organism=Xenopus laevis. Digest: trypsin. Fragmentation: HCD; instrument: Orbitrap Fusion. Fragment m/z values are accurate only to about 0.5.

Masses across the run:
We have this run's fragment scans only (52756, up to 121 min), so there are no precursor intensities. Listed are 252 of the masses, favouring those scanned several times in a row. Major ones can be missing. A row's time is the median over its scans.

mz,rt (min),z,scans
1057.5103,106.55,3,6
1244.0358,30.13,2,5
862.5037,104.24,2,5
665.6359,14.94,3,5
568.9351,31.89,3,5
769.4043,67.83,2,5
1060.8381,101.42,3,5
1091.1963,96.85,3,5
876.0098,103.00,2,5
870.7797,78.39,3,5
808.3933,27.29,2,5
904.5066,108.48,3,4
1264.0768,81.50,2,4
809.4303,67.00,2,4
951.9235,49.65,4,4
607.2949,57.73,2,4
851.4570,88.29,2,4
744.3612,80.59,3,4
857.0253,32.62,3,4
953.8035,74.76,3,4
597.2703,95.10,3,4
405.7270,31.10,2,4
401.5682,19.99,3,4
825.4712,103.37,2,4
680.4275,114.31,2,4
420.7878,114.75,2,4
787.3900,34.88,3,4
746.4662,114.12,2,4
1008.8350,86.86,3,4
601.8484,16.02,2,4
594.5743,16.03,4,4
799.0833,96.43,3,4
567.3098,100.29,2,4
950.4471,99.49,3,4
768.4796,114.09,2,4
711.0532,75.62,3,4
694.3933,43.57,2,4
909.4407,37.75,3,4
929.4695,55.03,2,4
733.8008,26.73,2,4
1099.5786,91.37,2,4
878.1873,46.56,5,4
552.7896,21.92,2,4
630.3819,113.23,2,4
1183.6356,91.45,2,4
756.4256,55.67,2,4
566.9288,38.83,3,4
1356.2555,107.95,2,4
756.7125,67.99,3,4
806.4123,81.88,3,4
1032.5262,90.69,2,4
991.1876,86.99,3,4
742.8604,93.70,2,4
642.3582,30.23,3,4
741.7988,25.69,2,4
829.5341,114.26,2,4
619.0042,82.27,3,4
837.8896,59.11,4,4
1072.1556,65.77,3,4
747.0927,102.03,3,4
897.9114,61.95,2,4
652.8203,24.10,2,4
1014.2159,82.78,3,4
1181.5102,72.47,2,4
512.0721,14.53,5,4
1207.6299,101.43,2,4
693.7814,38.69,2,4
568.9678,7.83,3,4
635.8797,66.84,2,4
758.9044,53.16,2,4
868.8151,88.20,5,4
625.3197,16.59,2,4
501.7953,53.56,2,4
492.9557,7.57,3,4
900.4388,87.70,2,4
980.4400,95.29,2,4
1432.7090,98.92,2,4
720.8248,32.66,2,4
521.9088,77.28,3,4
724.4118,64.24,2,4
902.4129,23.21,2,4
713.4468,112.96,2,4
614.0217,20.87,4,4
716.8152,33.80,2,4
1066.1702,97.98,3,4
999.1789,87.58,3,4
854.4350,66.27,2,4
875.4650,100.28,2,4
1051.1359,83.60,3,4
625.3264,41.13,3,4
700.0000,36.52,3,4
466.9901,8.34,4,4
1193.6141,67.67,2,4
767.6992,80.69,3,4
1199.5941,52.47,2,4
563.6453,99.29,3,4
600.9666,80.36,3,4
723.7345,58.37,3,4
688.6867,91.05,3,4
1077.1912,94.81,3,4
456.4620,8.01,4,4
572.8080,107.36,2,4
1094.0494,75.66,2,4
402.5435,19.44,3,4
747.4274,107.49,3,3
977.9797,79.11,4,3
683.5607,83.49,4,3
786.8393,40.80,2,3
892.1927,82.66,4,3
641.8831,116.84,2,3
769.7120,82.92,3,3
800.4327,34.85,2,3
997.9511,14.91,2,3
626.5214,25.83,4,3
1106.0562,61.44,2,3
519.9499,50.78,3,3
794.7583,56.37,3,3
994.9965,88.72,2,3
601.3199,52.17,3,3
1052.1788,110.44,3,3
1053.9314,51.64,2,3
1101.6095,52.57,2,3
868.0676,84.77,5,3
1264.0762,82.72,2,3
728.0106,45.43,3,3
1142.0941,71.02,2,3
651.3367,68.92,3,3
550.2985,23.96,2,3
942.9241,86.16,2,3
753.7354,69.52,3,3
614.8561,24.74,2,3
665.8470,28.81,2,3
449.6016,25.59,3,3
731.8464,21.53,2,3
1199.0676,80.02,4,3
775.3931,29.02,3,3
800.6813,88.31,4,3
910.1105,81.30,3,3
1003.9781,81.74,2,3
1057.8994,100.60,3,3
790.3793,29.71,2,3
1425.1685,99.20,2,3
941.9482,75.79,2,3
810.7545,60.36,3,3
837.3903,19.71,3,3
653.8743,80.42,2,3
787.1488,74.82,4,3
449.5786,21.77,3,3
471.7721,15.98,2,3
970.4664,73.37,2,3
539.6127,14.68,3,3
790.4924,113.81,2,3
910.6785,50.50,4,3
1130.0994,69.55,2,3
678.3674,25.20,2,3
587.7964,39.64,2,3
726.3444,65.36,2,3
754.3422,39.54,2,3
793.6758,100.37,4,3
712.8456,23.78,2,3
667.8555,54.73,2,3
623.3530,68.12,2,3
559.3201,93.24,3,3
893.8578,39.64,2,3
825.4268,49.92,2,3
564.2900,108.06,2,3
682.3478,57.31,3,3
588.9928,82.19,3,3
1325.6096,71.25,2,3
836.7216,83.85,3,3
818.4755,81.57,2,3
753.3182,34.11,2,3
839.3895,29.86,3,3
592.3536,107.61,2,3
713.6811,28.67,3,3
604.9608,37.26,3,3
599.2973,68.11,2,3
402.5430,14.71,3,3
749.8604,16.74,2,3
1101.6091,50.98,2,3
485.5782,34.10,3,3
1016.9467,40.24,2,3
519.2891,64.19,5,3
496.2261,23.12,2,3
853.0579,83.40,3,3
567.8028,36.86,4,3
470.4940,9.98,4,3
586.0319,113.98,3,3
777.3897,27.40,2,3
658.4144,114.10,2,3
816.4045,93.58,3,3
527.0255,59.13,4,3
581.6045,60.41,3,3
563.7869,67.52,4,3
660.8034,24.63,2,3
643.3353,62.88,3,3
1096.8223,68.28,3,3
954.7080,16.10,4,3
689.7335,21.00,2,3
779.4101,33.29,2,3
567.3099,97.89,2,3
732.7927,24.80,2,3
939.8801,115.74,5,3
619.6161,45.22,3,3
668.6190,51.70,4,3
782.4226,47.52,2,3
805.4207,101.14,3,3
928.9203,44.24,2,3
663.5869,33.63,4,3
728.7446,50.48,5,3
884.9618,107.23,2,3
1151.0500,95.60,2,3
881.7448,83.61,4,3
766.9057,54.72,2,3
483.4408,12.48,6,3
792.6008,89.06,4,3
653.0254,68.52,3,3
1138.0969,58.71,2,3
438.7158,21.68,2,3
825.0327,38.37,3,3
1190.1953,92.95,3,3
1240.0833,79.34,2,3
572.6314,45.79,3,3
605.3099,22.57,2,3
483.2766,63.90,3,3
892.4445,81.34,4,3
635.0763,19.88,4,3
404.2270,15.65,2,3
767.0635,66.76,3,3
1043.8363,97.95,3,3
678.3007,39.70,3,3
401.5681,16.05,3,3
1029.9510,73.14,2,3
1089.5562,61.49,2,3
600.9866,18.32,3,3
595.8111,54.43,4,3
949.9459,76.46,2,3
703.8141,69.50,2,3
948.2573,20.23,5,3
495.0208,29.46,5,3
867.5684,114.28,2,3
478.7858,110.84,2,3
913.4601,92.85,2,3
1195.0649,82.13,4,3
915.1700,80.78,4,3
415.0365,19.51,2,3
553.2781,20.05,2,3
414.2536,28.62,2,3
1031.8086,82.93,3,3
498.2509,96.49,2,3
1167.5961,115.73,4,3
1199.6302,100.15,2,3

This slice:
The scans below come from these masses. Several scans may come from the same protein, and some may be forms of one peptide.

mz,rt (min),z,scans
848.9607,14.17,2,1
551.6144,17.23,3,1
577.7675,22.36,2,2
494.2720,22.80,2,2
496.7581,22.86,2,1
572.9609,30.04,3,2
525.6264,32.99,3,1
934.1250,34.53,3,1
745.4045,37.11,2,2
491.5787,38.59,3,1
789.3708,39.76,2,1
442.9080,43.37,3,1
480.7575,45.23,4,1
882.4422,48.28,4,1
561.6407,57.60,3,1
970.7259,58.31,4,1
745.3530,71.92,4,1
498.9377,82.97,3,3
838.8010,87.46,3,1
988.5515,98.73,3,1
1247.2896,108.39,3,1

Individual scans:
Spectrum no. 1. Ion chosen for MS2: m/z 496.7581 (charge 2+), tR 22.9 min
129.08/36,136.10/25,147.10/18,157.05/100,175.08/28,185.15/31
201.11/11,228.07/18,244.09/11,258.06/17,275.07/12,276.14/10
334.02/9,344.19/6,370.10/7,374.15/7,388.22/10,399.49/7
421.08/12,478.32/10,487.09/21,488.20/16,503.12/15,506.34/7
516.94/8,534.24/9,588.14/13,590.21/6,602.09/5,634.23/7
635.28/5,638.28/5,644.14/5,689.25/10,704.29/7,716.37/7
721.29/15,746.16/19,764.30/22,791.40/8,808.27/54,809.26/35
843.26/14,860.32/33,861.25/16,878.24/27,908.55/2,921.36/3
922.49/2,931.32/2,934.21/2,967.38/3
Peptide candidates:
1. ALSSMDLQK (0.99)
From: Charged multivesicular body protein 1a (chmp1a, Q6NUD8)
Peak annotations: 129.08 [y1-H2O], 147.10 [y1], 157.05 [a2], 185.15 [b2], 244.09 [a3], 258.06 [y2-NH3], 275.07 [y2], 370.10 [y3-H2O], 388.22 [y3], 503.12 [y4], 634.23 [y5], 704.29 [y6-NH3], 721.29 [y6], 791.40 [y7-NH3], 808.27 [y7], 809.26 [y7 13C], 921.36 [y8], 922.49 [y8 13C]

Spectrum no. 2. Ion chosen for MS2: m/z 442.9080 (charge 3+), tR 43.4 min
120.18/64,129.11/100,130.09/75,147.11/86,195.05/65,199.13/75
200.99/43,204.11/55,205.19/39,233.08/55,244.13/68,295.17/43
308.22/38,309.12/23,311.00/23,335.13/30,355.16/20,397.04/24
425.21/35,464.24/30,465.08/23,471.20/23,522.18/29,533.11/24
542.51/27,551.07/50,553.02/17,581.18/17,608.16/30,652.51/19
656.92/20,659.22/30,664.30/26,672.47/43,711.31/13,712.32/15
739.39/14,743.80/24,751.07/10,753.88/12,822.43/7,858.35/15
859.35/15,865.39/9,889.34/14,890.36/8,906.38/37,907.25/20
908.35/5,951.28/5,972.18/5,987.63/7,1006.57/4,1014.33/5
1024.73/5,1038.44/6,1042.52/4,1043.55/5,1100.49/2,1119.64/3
Peptide candidates:
1. LLGHLESLEMGK (0.99)
From: Alpha-aminoadipic semialdehyde dehydrogenase (XELAEV_18007955mg, A0A974E241)
Peak annotations: 129.11 [y1-H2O], 147.11 [y1], 199.13 [a2], 204.11 [y2], 335.13 [y3], 397.04 [y7++], 464.24 [y4], 522.18 [y9++], 551.07 [y10++], 664.30 [y6], 906.38 [y8], 907.25 [y8 13C], 1043.55 [y9], 1100.49 [y10]

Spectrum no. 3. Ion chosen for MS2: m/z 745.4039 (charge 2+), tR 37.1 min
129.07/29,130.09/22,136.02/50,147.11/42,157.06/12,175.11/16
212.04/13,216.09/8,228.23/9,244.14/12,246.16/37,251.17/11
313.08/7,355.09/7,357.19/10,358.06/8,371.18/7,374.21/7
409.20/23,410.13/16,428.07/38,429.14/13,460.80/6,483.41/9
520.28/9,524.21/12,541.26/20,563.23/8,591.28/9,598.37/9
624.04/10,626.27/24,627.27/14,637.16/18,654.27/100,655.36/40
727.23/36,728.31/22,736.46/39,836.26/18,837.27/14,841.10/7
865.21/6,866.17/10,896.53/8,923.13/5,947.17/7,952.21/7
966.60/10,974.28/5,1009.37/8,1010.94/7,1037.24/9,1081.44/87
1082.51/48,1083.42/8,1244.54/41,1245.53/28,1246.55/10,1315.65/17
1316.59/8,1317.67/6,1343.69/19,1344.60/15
Peptide candidates:
1. RSPLSIPNTDYVK (0.98)
From: Interferon-inducible double-stranded RNA-dependent protein kinase activator A homolog A (prkra-a, Q7ZYA5) (or a close relative)
Peak annotations: 129.07 [a1 or y1-H2O], 136.02 [Y immonium], 147.11 [y1], 216.09 [a2], 228.23 [y2-H2O], 244.14 [b2], 246.16 [y2], 313.08 [a3], 409.20 [y3], 524.21 [y4 or b5-NH3], 541.26 [b5], 624.04 [y11++], 654.27 [b6], 655.36 [b6 13C], 736.46 [precursor-H2O++], 836.26 [y7], 966.60 [b9], 1081.44 [b10], 1082.51 [b10 13C], 1244.54 [b11], 1245.53 [b11 13C], 1315.65 [y12-H2O or a12], 1343.69 [b12], 1344.60 [b12 13C]

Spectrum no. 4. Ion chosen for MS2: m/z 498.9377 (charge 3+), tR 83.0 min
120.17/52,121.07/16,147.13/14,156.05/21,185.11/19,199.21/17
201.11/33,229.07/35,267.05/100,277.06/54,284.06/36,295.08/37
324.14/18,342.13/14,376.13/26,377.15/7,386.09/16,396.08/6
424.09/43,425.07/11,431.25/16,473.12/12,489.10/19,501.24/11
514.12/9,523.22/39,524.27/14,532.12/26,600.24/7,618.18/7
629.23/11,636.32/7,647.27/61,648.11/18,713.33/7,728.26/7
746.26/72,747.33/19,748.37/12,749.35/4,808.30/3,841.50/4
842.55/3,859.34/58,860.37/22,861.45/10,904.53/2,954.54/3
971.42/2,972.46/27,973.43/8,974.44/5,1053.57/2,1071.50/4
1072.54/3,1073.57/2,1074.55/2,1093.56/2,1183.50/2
Peptide candidates:
1. FFEVILVDTFHK (0.99)
From: a variant or close relative of Ribosomal protein L15 (rpl15.S, A0A1L8FRG2)
Peak annotations: 120.17 [F immonium], 147.13 [y1], 267.05 [a2], 277.06 [b2-H2O], 284.06 [y2], 295.08 [b2], 324.14 [y5++], 396.08 [a3], 424.09 [b3], 425.07 [b3 13C], 431.25 [y3], 473.12 [b8-H2O++], 514.12 [y4-H2O], 523.22 [b4], 524.27 [b4 13C], 532.12 [y4], 618.18 [b5-H2O], 629.23 [y5-H2O], 636.32 [b5], 647.27 [y5], 648.11 [y5 13C], 728.26 [y6-H2O], 746.26 [y6], 747.33 [y6 13C], 749.35 [b6], 859.34 [y7], 860.37 [y7 13C], 954.54 [y8-H2O], 972.46 [y8], 973.43 [y8 13C], 1053.57 [y9-H2O], 1071.50 [y9], 1072.54 [y9 13C]

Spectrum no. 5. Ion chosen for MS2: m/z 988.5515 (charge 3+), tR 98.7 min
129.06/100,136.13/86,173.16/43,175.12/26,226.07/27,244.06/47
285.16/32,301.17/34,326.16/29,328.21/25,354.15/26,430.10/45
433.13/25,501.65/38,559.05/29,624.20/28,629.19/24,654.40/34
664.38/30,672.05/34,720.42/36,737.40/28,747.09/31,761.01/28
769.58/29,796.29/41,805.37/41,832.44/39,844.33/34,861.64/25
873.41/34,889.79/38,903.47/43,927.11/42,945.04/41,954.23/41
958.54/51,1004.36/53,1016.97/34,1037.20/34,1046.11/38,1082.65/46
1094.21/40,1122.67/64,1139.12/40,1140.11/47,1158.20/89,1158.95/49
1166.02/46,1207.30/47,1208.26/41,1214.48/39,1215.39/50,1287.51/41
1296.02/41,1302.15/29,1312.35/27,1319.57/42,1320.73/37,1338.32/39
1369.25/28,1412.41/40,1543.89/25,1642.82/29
Peptide candidates:
1. GTTITLVLKEEATDYLELETIKNLVR as its M+1 isotope (0.70)
From: Endoplasmin (hsp90b1.S, Q6PAE3), if the peptide is right
Peak annotations: 136.13 [Y immonium], 175.12 [y1], 629.19 [b12++ or y5], 889.79 [y15++], 954.23 [y16++], 1082.65 [y18++], 1139.12 [y19++], 1214.48 [y10], 1296.02 [y22++]

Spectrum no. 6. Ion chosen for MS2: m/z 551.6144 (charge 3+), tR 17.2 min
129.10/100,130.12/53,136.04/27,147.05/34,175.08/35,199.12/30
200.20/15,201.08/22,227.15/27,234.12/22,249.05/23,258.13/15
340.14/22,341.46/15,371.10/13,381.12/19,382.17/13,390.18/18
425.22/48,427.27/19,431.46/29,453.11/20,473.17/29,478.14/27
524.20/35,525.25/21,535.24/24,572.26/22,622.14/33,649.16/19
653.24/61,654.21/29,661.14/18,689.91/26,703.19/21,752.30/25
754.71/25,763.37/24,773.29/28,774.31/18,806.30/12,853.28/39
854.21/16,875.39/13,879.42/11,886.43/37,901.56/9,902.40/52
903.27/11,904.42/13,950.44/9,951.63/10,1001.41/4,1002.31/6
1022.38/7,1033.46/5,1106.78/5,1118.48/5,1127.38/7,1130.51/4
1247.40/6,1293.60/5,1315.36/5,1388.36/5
Peptide candidates:
1. LPEYTVAQESGPPHK (0.99)
From: Interferon-inducible double-stranded RNA-dependent protein kinase activator A homolog A (prkra-a, Q7ZYA5) (or a close relative)
Peak annotations: 129.10 [y1-H2O], 136.04 [Y immonium], 147.05 [y1], 340.14 [b3], 381.12 [y3], 478.14 [y4], 535.24 [y5], 622.14 [y6], 703.19 [b6], 879.42 [y8], 902.40 [b8], 903.27 [b8 13C], 950.44 [y9], 1118.48 [b10]

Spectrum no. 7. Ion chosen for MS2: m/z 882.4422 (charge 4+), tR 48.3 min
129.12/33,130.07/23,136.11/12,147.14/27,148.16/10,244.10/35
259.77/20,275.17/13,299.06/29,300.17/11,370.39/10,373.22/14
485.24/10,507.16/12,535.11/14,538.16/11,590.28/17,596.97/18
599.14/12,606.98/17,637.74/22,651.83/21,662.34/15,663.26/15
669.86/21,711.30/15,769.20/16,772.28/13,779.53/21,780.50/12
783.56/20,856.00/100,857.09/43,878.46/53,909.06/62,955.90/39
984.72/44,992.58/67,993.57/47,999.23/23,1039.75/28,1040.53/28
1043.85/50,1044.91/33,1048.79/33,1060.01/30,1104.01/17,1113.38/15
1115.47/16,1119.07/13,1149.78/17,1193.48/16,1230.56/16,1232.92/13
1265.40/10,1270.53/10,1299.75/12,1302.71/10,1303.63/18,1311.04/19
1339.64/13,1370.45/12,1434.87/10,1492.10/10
Peptide candidates:
1. LANVHQATSENHEQAADPAIQALESRQEDILK (0.99)
From: Aminoacyl tRNA synthase complex-interacting multifunctional protein 2 (aimp2.L, Q7ZYD7)
Peak annotations: 129.12 [y1-H2O], 147.14 [y1], 299.06 [b3], 373.22 [y3], 535.11 [b5], 662.34 [b19+++], 856.00 [y15++], 909.06 [b17++], 955.90 [y26+++], 984.72 [y18++], 1043.85 [y28+++], 1048.79 [y19++], 1113.38 [b21++ or y20++], 1230.56 [y10], 1270.53 [b24++], 1303.63 [y23++]

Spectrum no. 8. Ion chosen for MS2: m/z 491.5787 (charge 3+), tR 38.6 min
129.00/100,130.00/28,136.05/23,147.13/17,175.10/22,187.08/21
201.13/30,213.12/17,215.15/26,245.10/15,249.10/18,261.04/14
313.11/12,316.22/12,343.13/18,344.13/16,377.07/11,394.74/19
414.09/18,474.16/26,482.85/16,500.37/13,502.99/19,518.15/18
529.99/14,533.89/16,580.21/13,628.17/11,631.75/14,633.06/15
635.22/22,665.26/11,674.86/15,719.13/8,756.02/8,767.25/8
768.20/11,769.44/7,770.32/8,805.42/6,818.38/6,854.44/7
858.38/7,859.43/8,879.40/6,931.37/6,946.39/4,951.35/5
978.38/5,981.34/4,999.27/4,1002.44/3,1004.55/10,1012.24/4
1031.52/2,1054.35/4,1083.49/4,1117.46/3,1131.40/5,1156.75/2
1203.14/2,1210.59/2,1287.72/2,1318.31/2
Peptide candidates: none found

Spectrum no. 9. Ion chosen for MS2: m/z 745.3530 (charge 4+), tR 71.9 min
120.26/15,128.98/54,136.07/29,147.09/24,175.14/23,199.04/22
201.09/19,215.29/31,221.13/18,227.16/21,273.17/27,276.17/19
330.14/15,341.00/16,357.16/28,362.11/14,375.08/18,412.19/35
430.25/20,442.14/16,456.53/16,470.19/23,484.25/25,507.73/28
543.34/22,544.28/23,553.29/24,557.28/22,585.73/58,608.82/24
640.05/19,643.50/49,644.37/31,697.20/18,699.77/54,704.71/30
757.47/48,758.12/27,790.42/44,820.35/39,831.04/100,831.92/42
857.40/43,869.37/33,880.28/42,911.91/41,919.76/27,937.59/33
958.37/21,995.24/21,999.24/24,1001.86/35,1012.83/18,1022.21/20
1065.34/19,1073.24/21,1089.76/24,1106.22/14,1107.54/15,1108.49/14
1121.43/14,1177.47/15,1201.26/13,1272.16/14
Peptide candidates:
1. SGTFQAQEKELVFDIDMTDYDDVRR (0.99)
From: DNA primase (prim1.S, Q800A4)
Peak annotations: 120.26 [F immonium], 136.07 [Y immonium], 175.14 [y1], 273.17 [y4++], 375.08 [b4-H2O], 412.19 [y3-H2O or y6++], 430.25 [y3], 585.73 [y9++], 643.50 [y10++], 699.77 [y11++], 757.47 [y12++], 820.35 [y20+++], 831.04 [y13++], 880.28 [y14++], 911.91 [y22+++], 1001.86 [y16++], 1065.34 [y17++]

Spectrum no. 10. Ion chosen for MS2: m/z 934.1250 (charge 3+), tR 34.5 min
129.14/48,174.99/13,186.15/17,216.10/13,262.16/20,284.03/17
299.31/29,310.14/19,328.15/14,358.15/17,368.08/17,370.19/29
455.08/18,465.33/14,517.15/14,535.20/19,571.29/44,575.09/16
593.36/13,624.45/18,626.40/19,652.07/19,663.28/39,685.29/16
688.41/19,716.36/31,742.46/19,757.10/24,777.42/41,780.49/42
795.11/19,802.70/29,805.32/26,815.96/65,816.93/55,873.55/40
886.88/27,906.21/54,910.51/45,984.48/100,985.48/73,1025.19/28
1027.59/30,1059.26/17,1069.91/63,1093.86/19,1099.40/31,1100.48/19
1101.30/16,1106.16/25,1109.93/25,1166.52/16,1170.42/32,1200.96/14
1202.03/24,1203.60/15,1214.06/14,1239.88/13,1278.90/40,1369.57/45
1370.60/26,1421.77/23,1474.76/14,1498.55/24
Peptide candidates:
1. LANVHQATSENHEQAADPAIQALESR (0.99)
From: Aminoacyl tRNA synthase complex-interacting multifunctional protein 2 (aimp2.L, Q7ZYD7)
Peak annotations: 174.99 [y1], 262.16 [y2], 368.08 [b7++], 370.19 [a4], 517.15 [b5-H2O or b10-H2O++], 535.20 [b5], 575.09 [y5], 652.07 [b12++], 663.28 [b6], 685.29 [y13++ or y6-H2O], 716.36 [b13++], 780.49 [b14++], 815.96 [b15++], 984.48 [y9], 985.48 [y9 13C], 1069.91 [y20++], 1099.40 [y10], 1100.48 [y10 13C], 1170.42 [y11], 1202.03 [y22++], 1369.57 [y13], 1370.60 [y13 13C], 1498.55 [y14]

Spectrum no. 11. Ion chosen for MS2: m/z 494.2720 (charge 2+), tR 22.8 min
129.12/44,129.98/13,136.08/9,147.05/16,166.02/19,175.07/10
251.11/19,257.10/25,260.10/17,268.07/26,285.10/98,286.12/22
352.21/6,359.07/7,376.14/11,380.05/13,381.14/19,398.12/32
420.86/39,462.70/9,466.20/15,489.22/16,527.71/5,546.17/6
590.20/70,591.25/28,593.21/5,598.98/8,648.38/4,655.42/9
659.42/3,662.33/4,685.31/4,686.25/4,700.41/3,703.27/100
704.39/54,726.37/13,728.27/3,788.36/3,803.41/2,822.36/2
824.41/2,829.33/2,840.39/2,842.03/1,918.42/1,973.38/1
Peptide candidates:
1. FHITIGGSR (0.99)
From: Ribosomal protein L15 (rpl15.S, A0A1L8FRG2)
Peak annotations: 175.07 [y1], 257.10 [a2], 268.07 [b2-NH3], 285.10 [b2], 352.21 [y7++], 359.07 [y4-NH3], 376.14 [y4], 380.05 [b3-H2O], 381.14 [b3-NH3], 398.12 [b3], 420.86 [y8++], 489.22 [y5], 590.20 [y6], 591.25 [y6 13C], 685.31 [y7-H2O], 703.27 [y7], 704.39 [y7 13C], 726.37 [b7], 822.36 [y8-H2O], 840.39 [y8]

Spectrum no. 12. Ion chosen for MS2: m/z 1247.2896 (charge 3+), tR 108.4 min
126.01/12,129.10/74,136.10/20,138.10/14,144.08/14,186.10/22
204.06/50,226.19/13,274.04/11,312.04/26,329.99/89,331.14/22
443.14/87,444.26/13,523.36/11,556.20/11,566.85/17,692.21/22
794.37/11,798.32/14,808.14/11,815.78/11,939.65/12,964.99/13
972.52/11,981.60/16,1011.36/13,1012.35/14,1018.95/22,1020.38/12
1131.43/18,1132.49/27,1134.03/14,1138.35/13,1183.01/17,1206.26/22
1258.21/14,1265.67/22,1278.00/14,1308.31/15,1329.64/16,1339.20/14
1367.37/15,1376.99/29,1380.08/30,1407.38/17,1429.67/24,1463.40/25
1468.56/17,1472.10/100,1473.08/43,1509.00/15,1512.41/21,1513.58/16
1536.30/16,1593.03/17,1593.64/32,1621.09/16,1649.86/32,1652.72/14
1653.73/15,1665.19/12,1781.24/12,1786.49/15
Peptide candidates:
1. (ac)-SSLLINQPEYSWLKDLGLKEENEGVYSGTWGGK (0.90)
From: Alpha-aminoadipic semialdehyde dehydrogenase (XELAEV_18007955mg, A0A974E241)
Peak annotations: 129.10 [y1-H2O], 136.10 [Y immonium], 186.10 [y2-H2O], 204.06 [y2], 312.04 [b3-H2O], 329.99 [b3], 443.14 [b4], 444.26 [b4 13C], 556.20 [b5], 692.21 [y7], 798.32 [b7], 981.60 [y26+++], 1011.36 [y10], 1020.38 [y19++], 1131.43 [y21-H2O++ or y30-H2O+++], 1472.10 [y26++], 1593.03 [y28++]

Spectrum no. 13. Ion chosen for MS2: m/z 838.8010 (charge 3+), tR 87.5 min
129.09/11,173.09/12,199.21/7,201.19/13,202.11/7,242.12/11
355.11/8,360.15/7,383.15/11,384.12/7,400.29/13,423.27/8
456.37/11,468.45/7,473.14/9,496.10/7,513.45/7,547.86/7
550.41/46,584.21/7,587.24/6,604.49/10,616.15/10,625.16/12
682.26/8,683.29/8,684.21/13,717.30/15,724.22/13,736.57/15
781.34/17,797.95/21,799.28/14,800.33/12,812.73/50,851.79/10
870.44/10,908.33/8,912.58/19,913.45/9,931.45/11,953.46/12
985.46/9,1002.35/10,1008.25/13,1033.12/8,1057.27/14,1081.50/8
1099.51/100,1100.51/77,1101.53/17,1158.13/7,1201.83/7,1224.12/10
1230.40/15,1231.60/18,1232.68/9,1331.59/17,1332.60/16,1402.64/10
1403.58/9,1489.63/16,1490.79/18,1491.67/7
Peptide candidates:
1. LSSNAQVVLLSATMPADVLEVTKK (0.99)
From: RNA helicase (eif4a1.S, Q6AZL6)
Peak annotations: 173.09 [a2], 400.29 [b8++], 468.45 [y13+++], 473.14 [b5], 550.41 [y10++], 584.21 [b6-NH3], 587.24 [y5-NH3], 682.26 [b7-H2O], 717.30 [y6], 781.34 [b8-H2O], 799.28 [b8], 908.33 [y17++], 931.45 [y8], 985.46 [y9-NH3], 1002.35 [y9], 1057.27 [y20++], 1081.50 [y10-H2O], 1099.51 [y10], 1100.51 [y10 13C], 1158.13 [y22++], 1331.59 [y12], 1332.60 [y12 13C], 1402.64 [y13], 1403.58 [y13 13C], 1489.63 [y14], 1490.79 [y14 13C]

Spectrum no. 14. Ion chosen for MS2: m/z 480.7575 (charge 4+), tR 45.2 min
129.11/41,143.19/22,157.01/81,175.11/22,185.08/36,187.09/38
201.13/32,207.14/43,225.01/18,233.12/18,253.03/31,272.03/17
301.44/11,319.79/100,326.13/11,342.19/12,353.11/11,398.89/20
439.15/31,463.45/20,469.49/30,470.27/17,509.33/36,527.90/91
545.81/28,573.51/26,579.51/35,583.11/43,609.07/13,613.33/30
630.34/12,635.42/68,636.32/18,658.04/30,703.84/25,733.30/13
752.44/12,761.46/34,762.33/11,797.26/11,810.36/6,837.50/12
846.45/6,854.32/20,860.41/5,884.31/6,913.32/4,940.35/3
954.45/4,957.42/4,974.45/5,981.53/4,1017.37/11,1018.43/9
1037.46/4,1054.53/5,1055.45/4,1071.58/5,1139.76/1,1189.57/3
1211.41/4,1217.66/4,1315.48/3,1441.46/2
Peptide candidates:
1. ALTIDHSQPFGDLPRPR (0.99)
From: LOC495075 protein (akt1s1.L, Q5XH35)
Peak annotations: 157.01 [a2 or y1-H2O], 175.11 [y1], 185.08 [b2], 272.03 [y2], 319.79 [y5++ or y8+++], 326.13 [b6++], 527.90 [y9++], 545.81 [y14+++], 579.51 [y15+++], 635.42 [y11++], 703.84 [y12++], 752.44 [y13-H2O++], 761.46 [y13++], 810.36 [y7], 957.42 [y8], 1037.46 [y9-NH3], 1054.53 [y9]

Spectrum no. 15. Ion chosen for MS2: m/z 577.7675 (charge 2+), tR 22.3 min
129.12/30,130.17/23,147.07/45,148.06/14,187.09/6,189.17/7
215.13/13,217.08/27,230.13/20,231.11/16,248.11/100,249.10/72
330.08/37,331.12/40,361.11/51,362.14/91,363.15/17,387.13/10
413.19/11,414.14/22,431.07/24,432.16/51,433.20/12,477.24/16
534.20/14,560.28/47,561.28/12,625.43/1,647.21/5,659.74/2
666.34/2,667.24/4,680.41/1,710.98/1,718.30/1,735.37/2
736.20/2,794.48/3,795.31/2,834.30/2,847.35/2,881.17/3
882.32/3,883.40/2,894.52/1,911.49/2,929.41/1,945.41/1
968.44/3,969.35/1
Peptide candidates: no confident match

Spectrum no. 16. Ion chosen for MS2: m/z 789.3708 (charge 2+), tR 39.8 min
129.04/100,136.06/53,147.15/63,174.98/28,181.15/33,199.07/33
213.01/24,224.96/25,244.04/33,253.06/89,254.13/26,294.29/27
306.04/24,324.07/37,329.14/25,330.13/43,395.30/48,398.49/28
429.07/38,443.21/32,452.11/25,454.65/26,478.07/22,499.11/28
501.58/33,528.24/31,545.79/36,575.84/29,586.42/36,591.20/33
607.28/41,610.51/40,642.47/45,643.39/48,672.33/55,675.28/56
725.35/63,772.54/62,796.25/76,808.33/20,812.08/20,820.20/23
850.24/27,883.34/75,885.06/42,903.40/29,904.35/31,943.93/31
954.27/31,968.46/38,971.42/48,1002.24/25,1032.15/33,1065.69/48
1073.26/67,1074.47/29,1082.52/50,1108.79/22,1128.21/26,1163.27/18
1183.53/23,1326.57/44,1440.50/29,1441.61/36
Peptide candidates:
1. HDAATNFVDAGNAFK (0.99)
From: NSF attachment protein beta S homeolog isoform X1 (napb.S, A0A8J0TEW1)
Peak annotations: 129.04 [y1-H2O], 147.15 [y1], 224.96 [a2], 253.06 [b2], 294.29 [y2], 306.04 [b3-H2O], 324.07 [b3], 395.30 [b4], 478.07 [b5-H2O], 607.28 [y6], 968.46 [y9], 971.42 [b9], 1082.52 [y10], 1183.53 [y11], 1440.50 [y14]

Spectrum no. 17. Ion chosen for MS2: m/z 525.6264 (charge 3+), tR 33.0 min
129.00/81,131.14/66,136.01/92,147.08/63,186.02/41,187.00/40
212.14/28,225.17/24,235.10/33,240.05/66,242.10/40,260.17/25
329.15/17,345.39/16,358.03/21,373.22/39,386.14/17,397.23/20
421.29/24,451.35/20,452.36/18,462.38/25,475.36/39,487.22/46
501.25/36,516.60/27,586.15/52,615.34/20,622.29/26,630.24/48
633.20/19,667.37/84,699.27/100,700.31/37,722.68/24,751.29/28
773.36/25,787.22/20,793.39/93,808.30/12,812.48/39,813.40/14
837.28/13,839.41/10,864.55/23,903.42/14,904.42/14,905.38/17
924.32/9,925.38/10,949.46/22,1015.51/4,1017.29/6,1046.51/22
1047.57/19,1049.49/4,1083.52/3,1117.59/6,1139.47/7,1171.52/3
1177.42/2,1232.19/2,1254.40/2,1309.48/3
Peptide candidates:
1. LQSEAPHIIVGTPGR (0.99)
From: RNA helicase (eif4a1.S, Q6AZL6)
Peak annotations: 225.17 [b2-NH3], 242.10 [b2], 329.15 [y3 or b3], 373.22 [y11+++ or b7-H2O++], 475.36 [y9++], 487.22 [y5], 501.25 [a5], 586.15 [y6], 667.37 [y13++], 699.27 [y7], 700.31 [y7 13C], 812.48 [y8], 813.40 [y8 13C], 949.46 [y9], 1046.51 [y10], 1047.57 [y10 13C], 1117.59 [y11]

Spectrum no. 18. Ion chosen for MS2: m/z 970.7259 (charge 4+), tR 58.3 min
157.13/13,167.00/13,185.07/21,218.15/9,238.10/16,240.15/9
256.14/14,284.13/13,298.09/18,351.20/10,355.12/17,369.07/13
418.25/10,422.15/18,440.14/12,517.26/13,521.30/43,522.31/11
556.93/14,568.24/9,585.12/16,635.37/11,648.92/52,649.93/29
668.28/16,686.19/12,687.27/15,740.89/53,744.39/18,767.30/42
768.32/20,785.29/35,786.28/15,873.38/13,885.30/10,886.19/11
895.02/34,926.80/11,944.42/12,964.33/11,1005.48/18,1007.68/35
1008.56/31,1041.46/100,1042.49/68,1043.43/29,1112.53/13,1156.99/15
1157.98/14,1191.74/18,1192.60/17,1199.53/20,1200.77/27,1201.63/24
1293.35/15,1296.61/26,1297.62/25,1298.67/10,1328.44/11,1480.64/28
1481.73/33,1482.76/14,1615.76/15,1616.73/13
Peptide candidates:
1. PGEATETVPAAEQELHQPQVESAPSPSAPAEGAVVAEAK (0.99)
From: Nascent polypeptide-associated complex subunit alpha isoform X1 (naca.S, A0A8J1MBE5)
Peak annotations: 218.15 [y2], 256.14 [a3], 284.13 [b3], 355.12 [b4], 418.25 [y4], 517.26 [y5], 521.30 [y11++], 556.93 [y12++], 585.12 [b6], 648.92 [y14++], 668.28 [b7-H2O], 686.19 [b7], 687.27 [y7], 740.89 [y16++], 744.39 [y8], 767.30 [b8-H2O], 768.32 [b8-H2O 13C], 785.29 [b8], 786.28 [b8 13C], 873.38 [y9], 895.02 [b17++], 944.42 [y10], 1007.68 [b19++], 1041.46 [y11], 1042.49 [y11 13C], 1112.53 [y12], 1191.74 [b23-H2O++], 1199.53 [y13], 1200.77 [b23++], 1296.61 [y14], 1297.62 [y14 13C], 1480.64 [y16]

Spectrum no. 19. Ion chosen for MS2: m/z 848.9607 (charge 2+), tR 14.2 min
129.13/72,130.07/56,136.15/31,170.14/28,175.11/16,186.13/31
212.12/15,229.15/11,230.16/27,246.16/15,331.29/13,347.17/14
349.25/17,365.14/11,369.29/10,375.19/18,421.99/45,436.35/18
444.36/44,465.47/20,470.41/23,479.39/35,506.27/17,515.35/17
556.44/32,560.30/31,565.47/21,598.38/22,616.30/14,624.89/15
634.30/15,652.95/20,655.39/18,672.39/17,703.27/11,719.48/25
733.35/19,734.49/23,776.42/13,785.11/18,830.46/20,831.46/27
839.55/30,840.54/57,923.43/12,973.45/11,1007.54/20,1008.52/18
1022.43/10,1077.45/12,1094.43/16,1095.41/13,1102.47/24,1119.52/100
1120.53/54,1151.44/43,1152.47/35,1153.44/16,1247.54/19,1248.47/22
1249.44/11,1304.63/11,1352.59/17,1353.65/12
Peptide candidates:
1. GATYGKPVNHGINQLK (0.99)
From: Ribosomal protein L15 (rpl15.S, A0A1L8FRG2)
Peak annotations: 129.13 [b2], 136.15 [Y immonium], 212.12 [b3-H2O], 230.16 [b3], 365.14 [a4], 375.19 [b4-H2O], 560.30 [b6-H2O or y10++], 598.38 [y5-NH3 or b12++], 652.95 [y12++], 655.39 [y6-NH3 or b13++], 672.39 [y6], 734.49 [y13++], 785.11 [y14++], 923.43 [y8], 1007.54 [b10-H2O], 1022.43 [y9], 1119.52 [y10], 1120.53 [y10 13C], 1247.54 [y11], 1304.63 [y12]

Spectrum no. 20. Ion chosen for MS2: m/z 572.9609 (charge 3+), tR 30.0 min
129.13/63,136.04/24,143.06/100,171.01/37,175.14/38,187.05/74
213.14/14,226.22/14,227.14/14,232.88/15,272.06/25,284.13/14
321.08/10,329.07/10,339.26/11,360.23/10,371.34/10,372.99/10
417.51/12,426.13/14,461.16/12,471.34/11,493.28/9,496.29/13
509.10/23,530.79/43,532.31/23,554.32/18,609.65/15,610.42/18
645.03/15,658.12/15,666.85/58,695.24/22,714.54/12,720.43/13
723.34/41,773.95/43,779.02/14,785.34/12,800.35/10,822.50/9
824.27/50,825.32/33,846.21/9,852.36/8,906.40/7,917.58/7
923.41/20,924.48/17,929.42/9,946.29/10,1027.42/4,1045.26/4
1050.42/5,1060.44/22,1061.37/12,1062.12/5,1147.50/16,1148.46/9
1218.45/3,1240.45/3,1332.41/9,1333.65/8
Peptide candidates:
1. GITINASHVEYATANR (0.99)
From: Elongation factor Tu (LOC108704215, A0A8J1LYE7)
Peak annotations: 136.04 [Y immonium], 143.06 [a2], 171.01 [b2], 175.14 [y1], 272.06 [b3], 329.07 [b7++], 360.23 [y3], 461.16 [y4], 530.79 [y9++], 532.31 [y5], 609.65 [y11++], 666.85 [y12++], 695.24 [y6], 723.34 [y13++], 773.95 [y14++], 824.27 [y7], 825.32 [y7 13C], 906.40 [y8-NH3], 923.41 [y8], 1060.44 [y9], 1061.37 [y9 13C], 1147.50 [y10], 1148.46 [y10 13C], 1218.45 [y11]

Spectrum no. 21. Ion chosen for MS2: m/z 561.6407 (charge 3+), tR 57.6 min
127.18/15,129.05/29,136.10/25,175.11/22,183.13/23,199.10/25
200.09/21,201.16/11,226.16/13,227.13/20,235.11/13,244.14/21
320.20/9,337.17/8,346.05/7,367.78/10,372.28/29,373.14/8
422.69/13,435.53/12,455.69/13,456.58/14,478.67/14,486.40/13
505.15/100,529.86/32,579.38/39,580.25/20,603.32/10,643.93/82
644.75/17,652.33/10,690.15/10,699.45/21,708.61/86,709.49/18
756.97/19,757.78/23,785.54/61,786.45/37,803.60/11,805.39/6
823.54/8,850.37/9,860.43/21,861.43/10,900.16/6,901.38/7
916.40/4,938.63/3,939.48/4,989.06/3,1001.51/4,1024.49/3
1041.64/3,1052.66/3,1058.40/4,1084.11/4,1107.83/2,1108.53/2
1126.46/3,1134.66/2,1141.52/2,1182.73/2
Peptide candidates:
1. LGPEEVSLDIEAVRR (0.99)
From: Ubiquitin-protein ligase E3A (ube3a.S, Q7ZTL9)
Peak annotations: 175.11 [y1], 372.28 [y6++], 486.40 [y8++], 505.15 [y13+++], 529.86 [y9++], 579.38 [y10++], 643.93 [y11++], 699.45 [y12-H2O++], 708.61 [y12++], 756.97 [y13++], 785.54 [y14++], 1041.64 [y9-NH3], 1058.40 [y9], 1182.73 [b11]

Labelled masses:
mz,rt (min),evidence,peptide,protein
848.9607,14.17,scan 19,GATYGKPVNHGINQLK,rpl15.S
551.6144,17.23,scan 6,LPEYTVAQESGPPHK,prkra-a (or a close relative)
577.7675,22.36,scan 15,unassigned,-
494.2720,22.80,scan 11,FHITIGGSR,rpl15.S
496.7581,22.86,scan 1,ALSSMDLQK,chmp1a
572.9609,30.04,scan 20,GITINASHVEYATANR,Elongation factor Tu (A0A8J1LYE7)
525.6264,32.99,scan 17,LQSEAPHIIVGTPGR,eif4a1.S
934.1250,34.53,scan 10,LANVHQATSENHEQAADPAIQALESR,aimp2.L
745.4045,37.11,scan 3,RSPLSIPNTDYVK,prkra-a (or a close relative)
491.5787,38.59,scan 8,unassigned,-
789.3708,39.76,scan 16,HDAATNFVDAGNAFK,napb.S
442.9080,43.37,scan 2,LLGHLESLEMGK,Alpha-aminoadipic semialdehyde dehydrogenase (A0A974E241)
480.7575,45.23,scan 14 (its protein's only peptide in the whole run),ALTIDHSQPFGDLPRPR,akt1s1.L (rests on one peptide)
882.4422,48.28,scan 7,LANVHQATSENHEQAADPAIQALESRQEDILK,aimp2.L
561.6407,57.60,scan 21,LGPEEVSLDIEAVRR,ube3a.S
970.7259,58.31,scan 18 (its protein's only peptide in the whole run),PGEATETVPAAEQELHQPQVESAPSPSAPAEGAVVAEAK,naca.S (rests on one peptide)
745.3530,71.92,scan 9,SGTFQAQEKELVFDIDMTDYDDVRR,prim1.S
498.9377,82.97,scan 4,FFEVILVDTFHK,a variant or close relative of rpl15.S
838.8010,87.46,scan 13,LSSNAQVVLLSATMPADVLEVTKK,eif4a1.S
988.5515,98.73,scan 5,GTTITLVLKEEATDYLELETIKNLVR as its M+1 isotope (uncertain),"hsp90b1.S, if the peptide is right"
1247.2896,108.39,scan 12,(ac)-SSLLINQPEYSWLKDLGLKEENEGVYSGTWGGK,Alpha-aminoadipic semialdehyde dehydrogenase (A0A974E241)

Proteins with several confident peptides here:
- Scans 2 and 12: 2 peptides of Alpha-aminoadipic semialdehyde dehydrogenase (XELAEV_18007955mg, A0A974E241). These scans cover residues 31-63 and 128-139 of its 540 residues.
- Scans 3 and 6: 2 peptides of Interferon-inducible double-stranded RNA-dependent protein kinase activator A homolog A (prkra-a, Q7ZYA5). These scans cover residues 139-153 and 227-239 of its 309 residues. Each could also come from a close relative.
- Scans 4, 11 and 19: 3 peptides of Ribosomal protein L15 (rpl15.S, A0A1L8FRG2) or of its close relatives.
- Scans 7 and 10: 2 peptides of Aminoacyl tRNA synthase complex-interacting multifunctional protein 2 (aimp2.L, Q7ZYD7). These scans cover residues 25-56 of its 311 residues.
- Scans 13 and 17: 2 peptides of RNA helicase (eif4a1.S, Q6AZL6). These scans cover residues 147-161 and 203-226 of its 406 residues.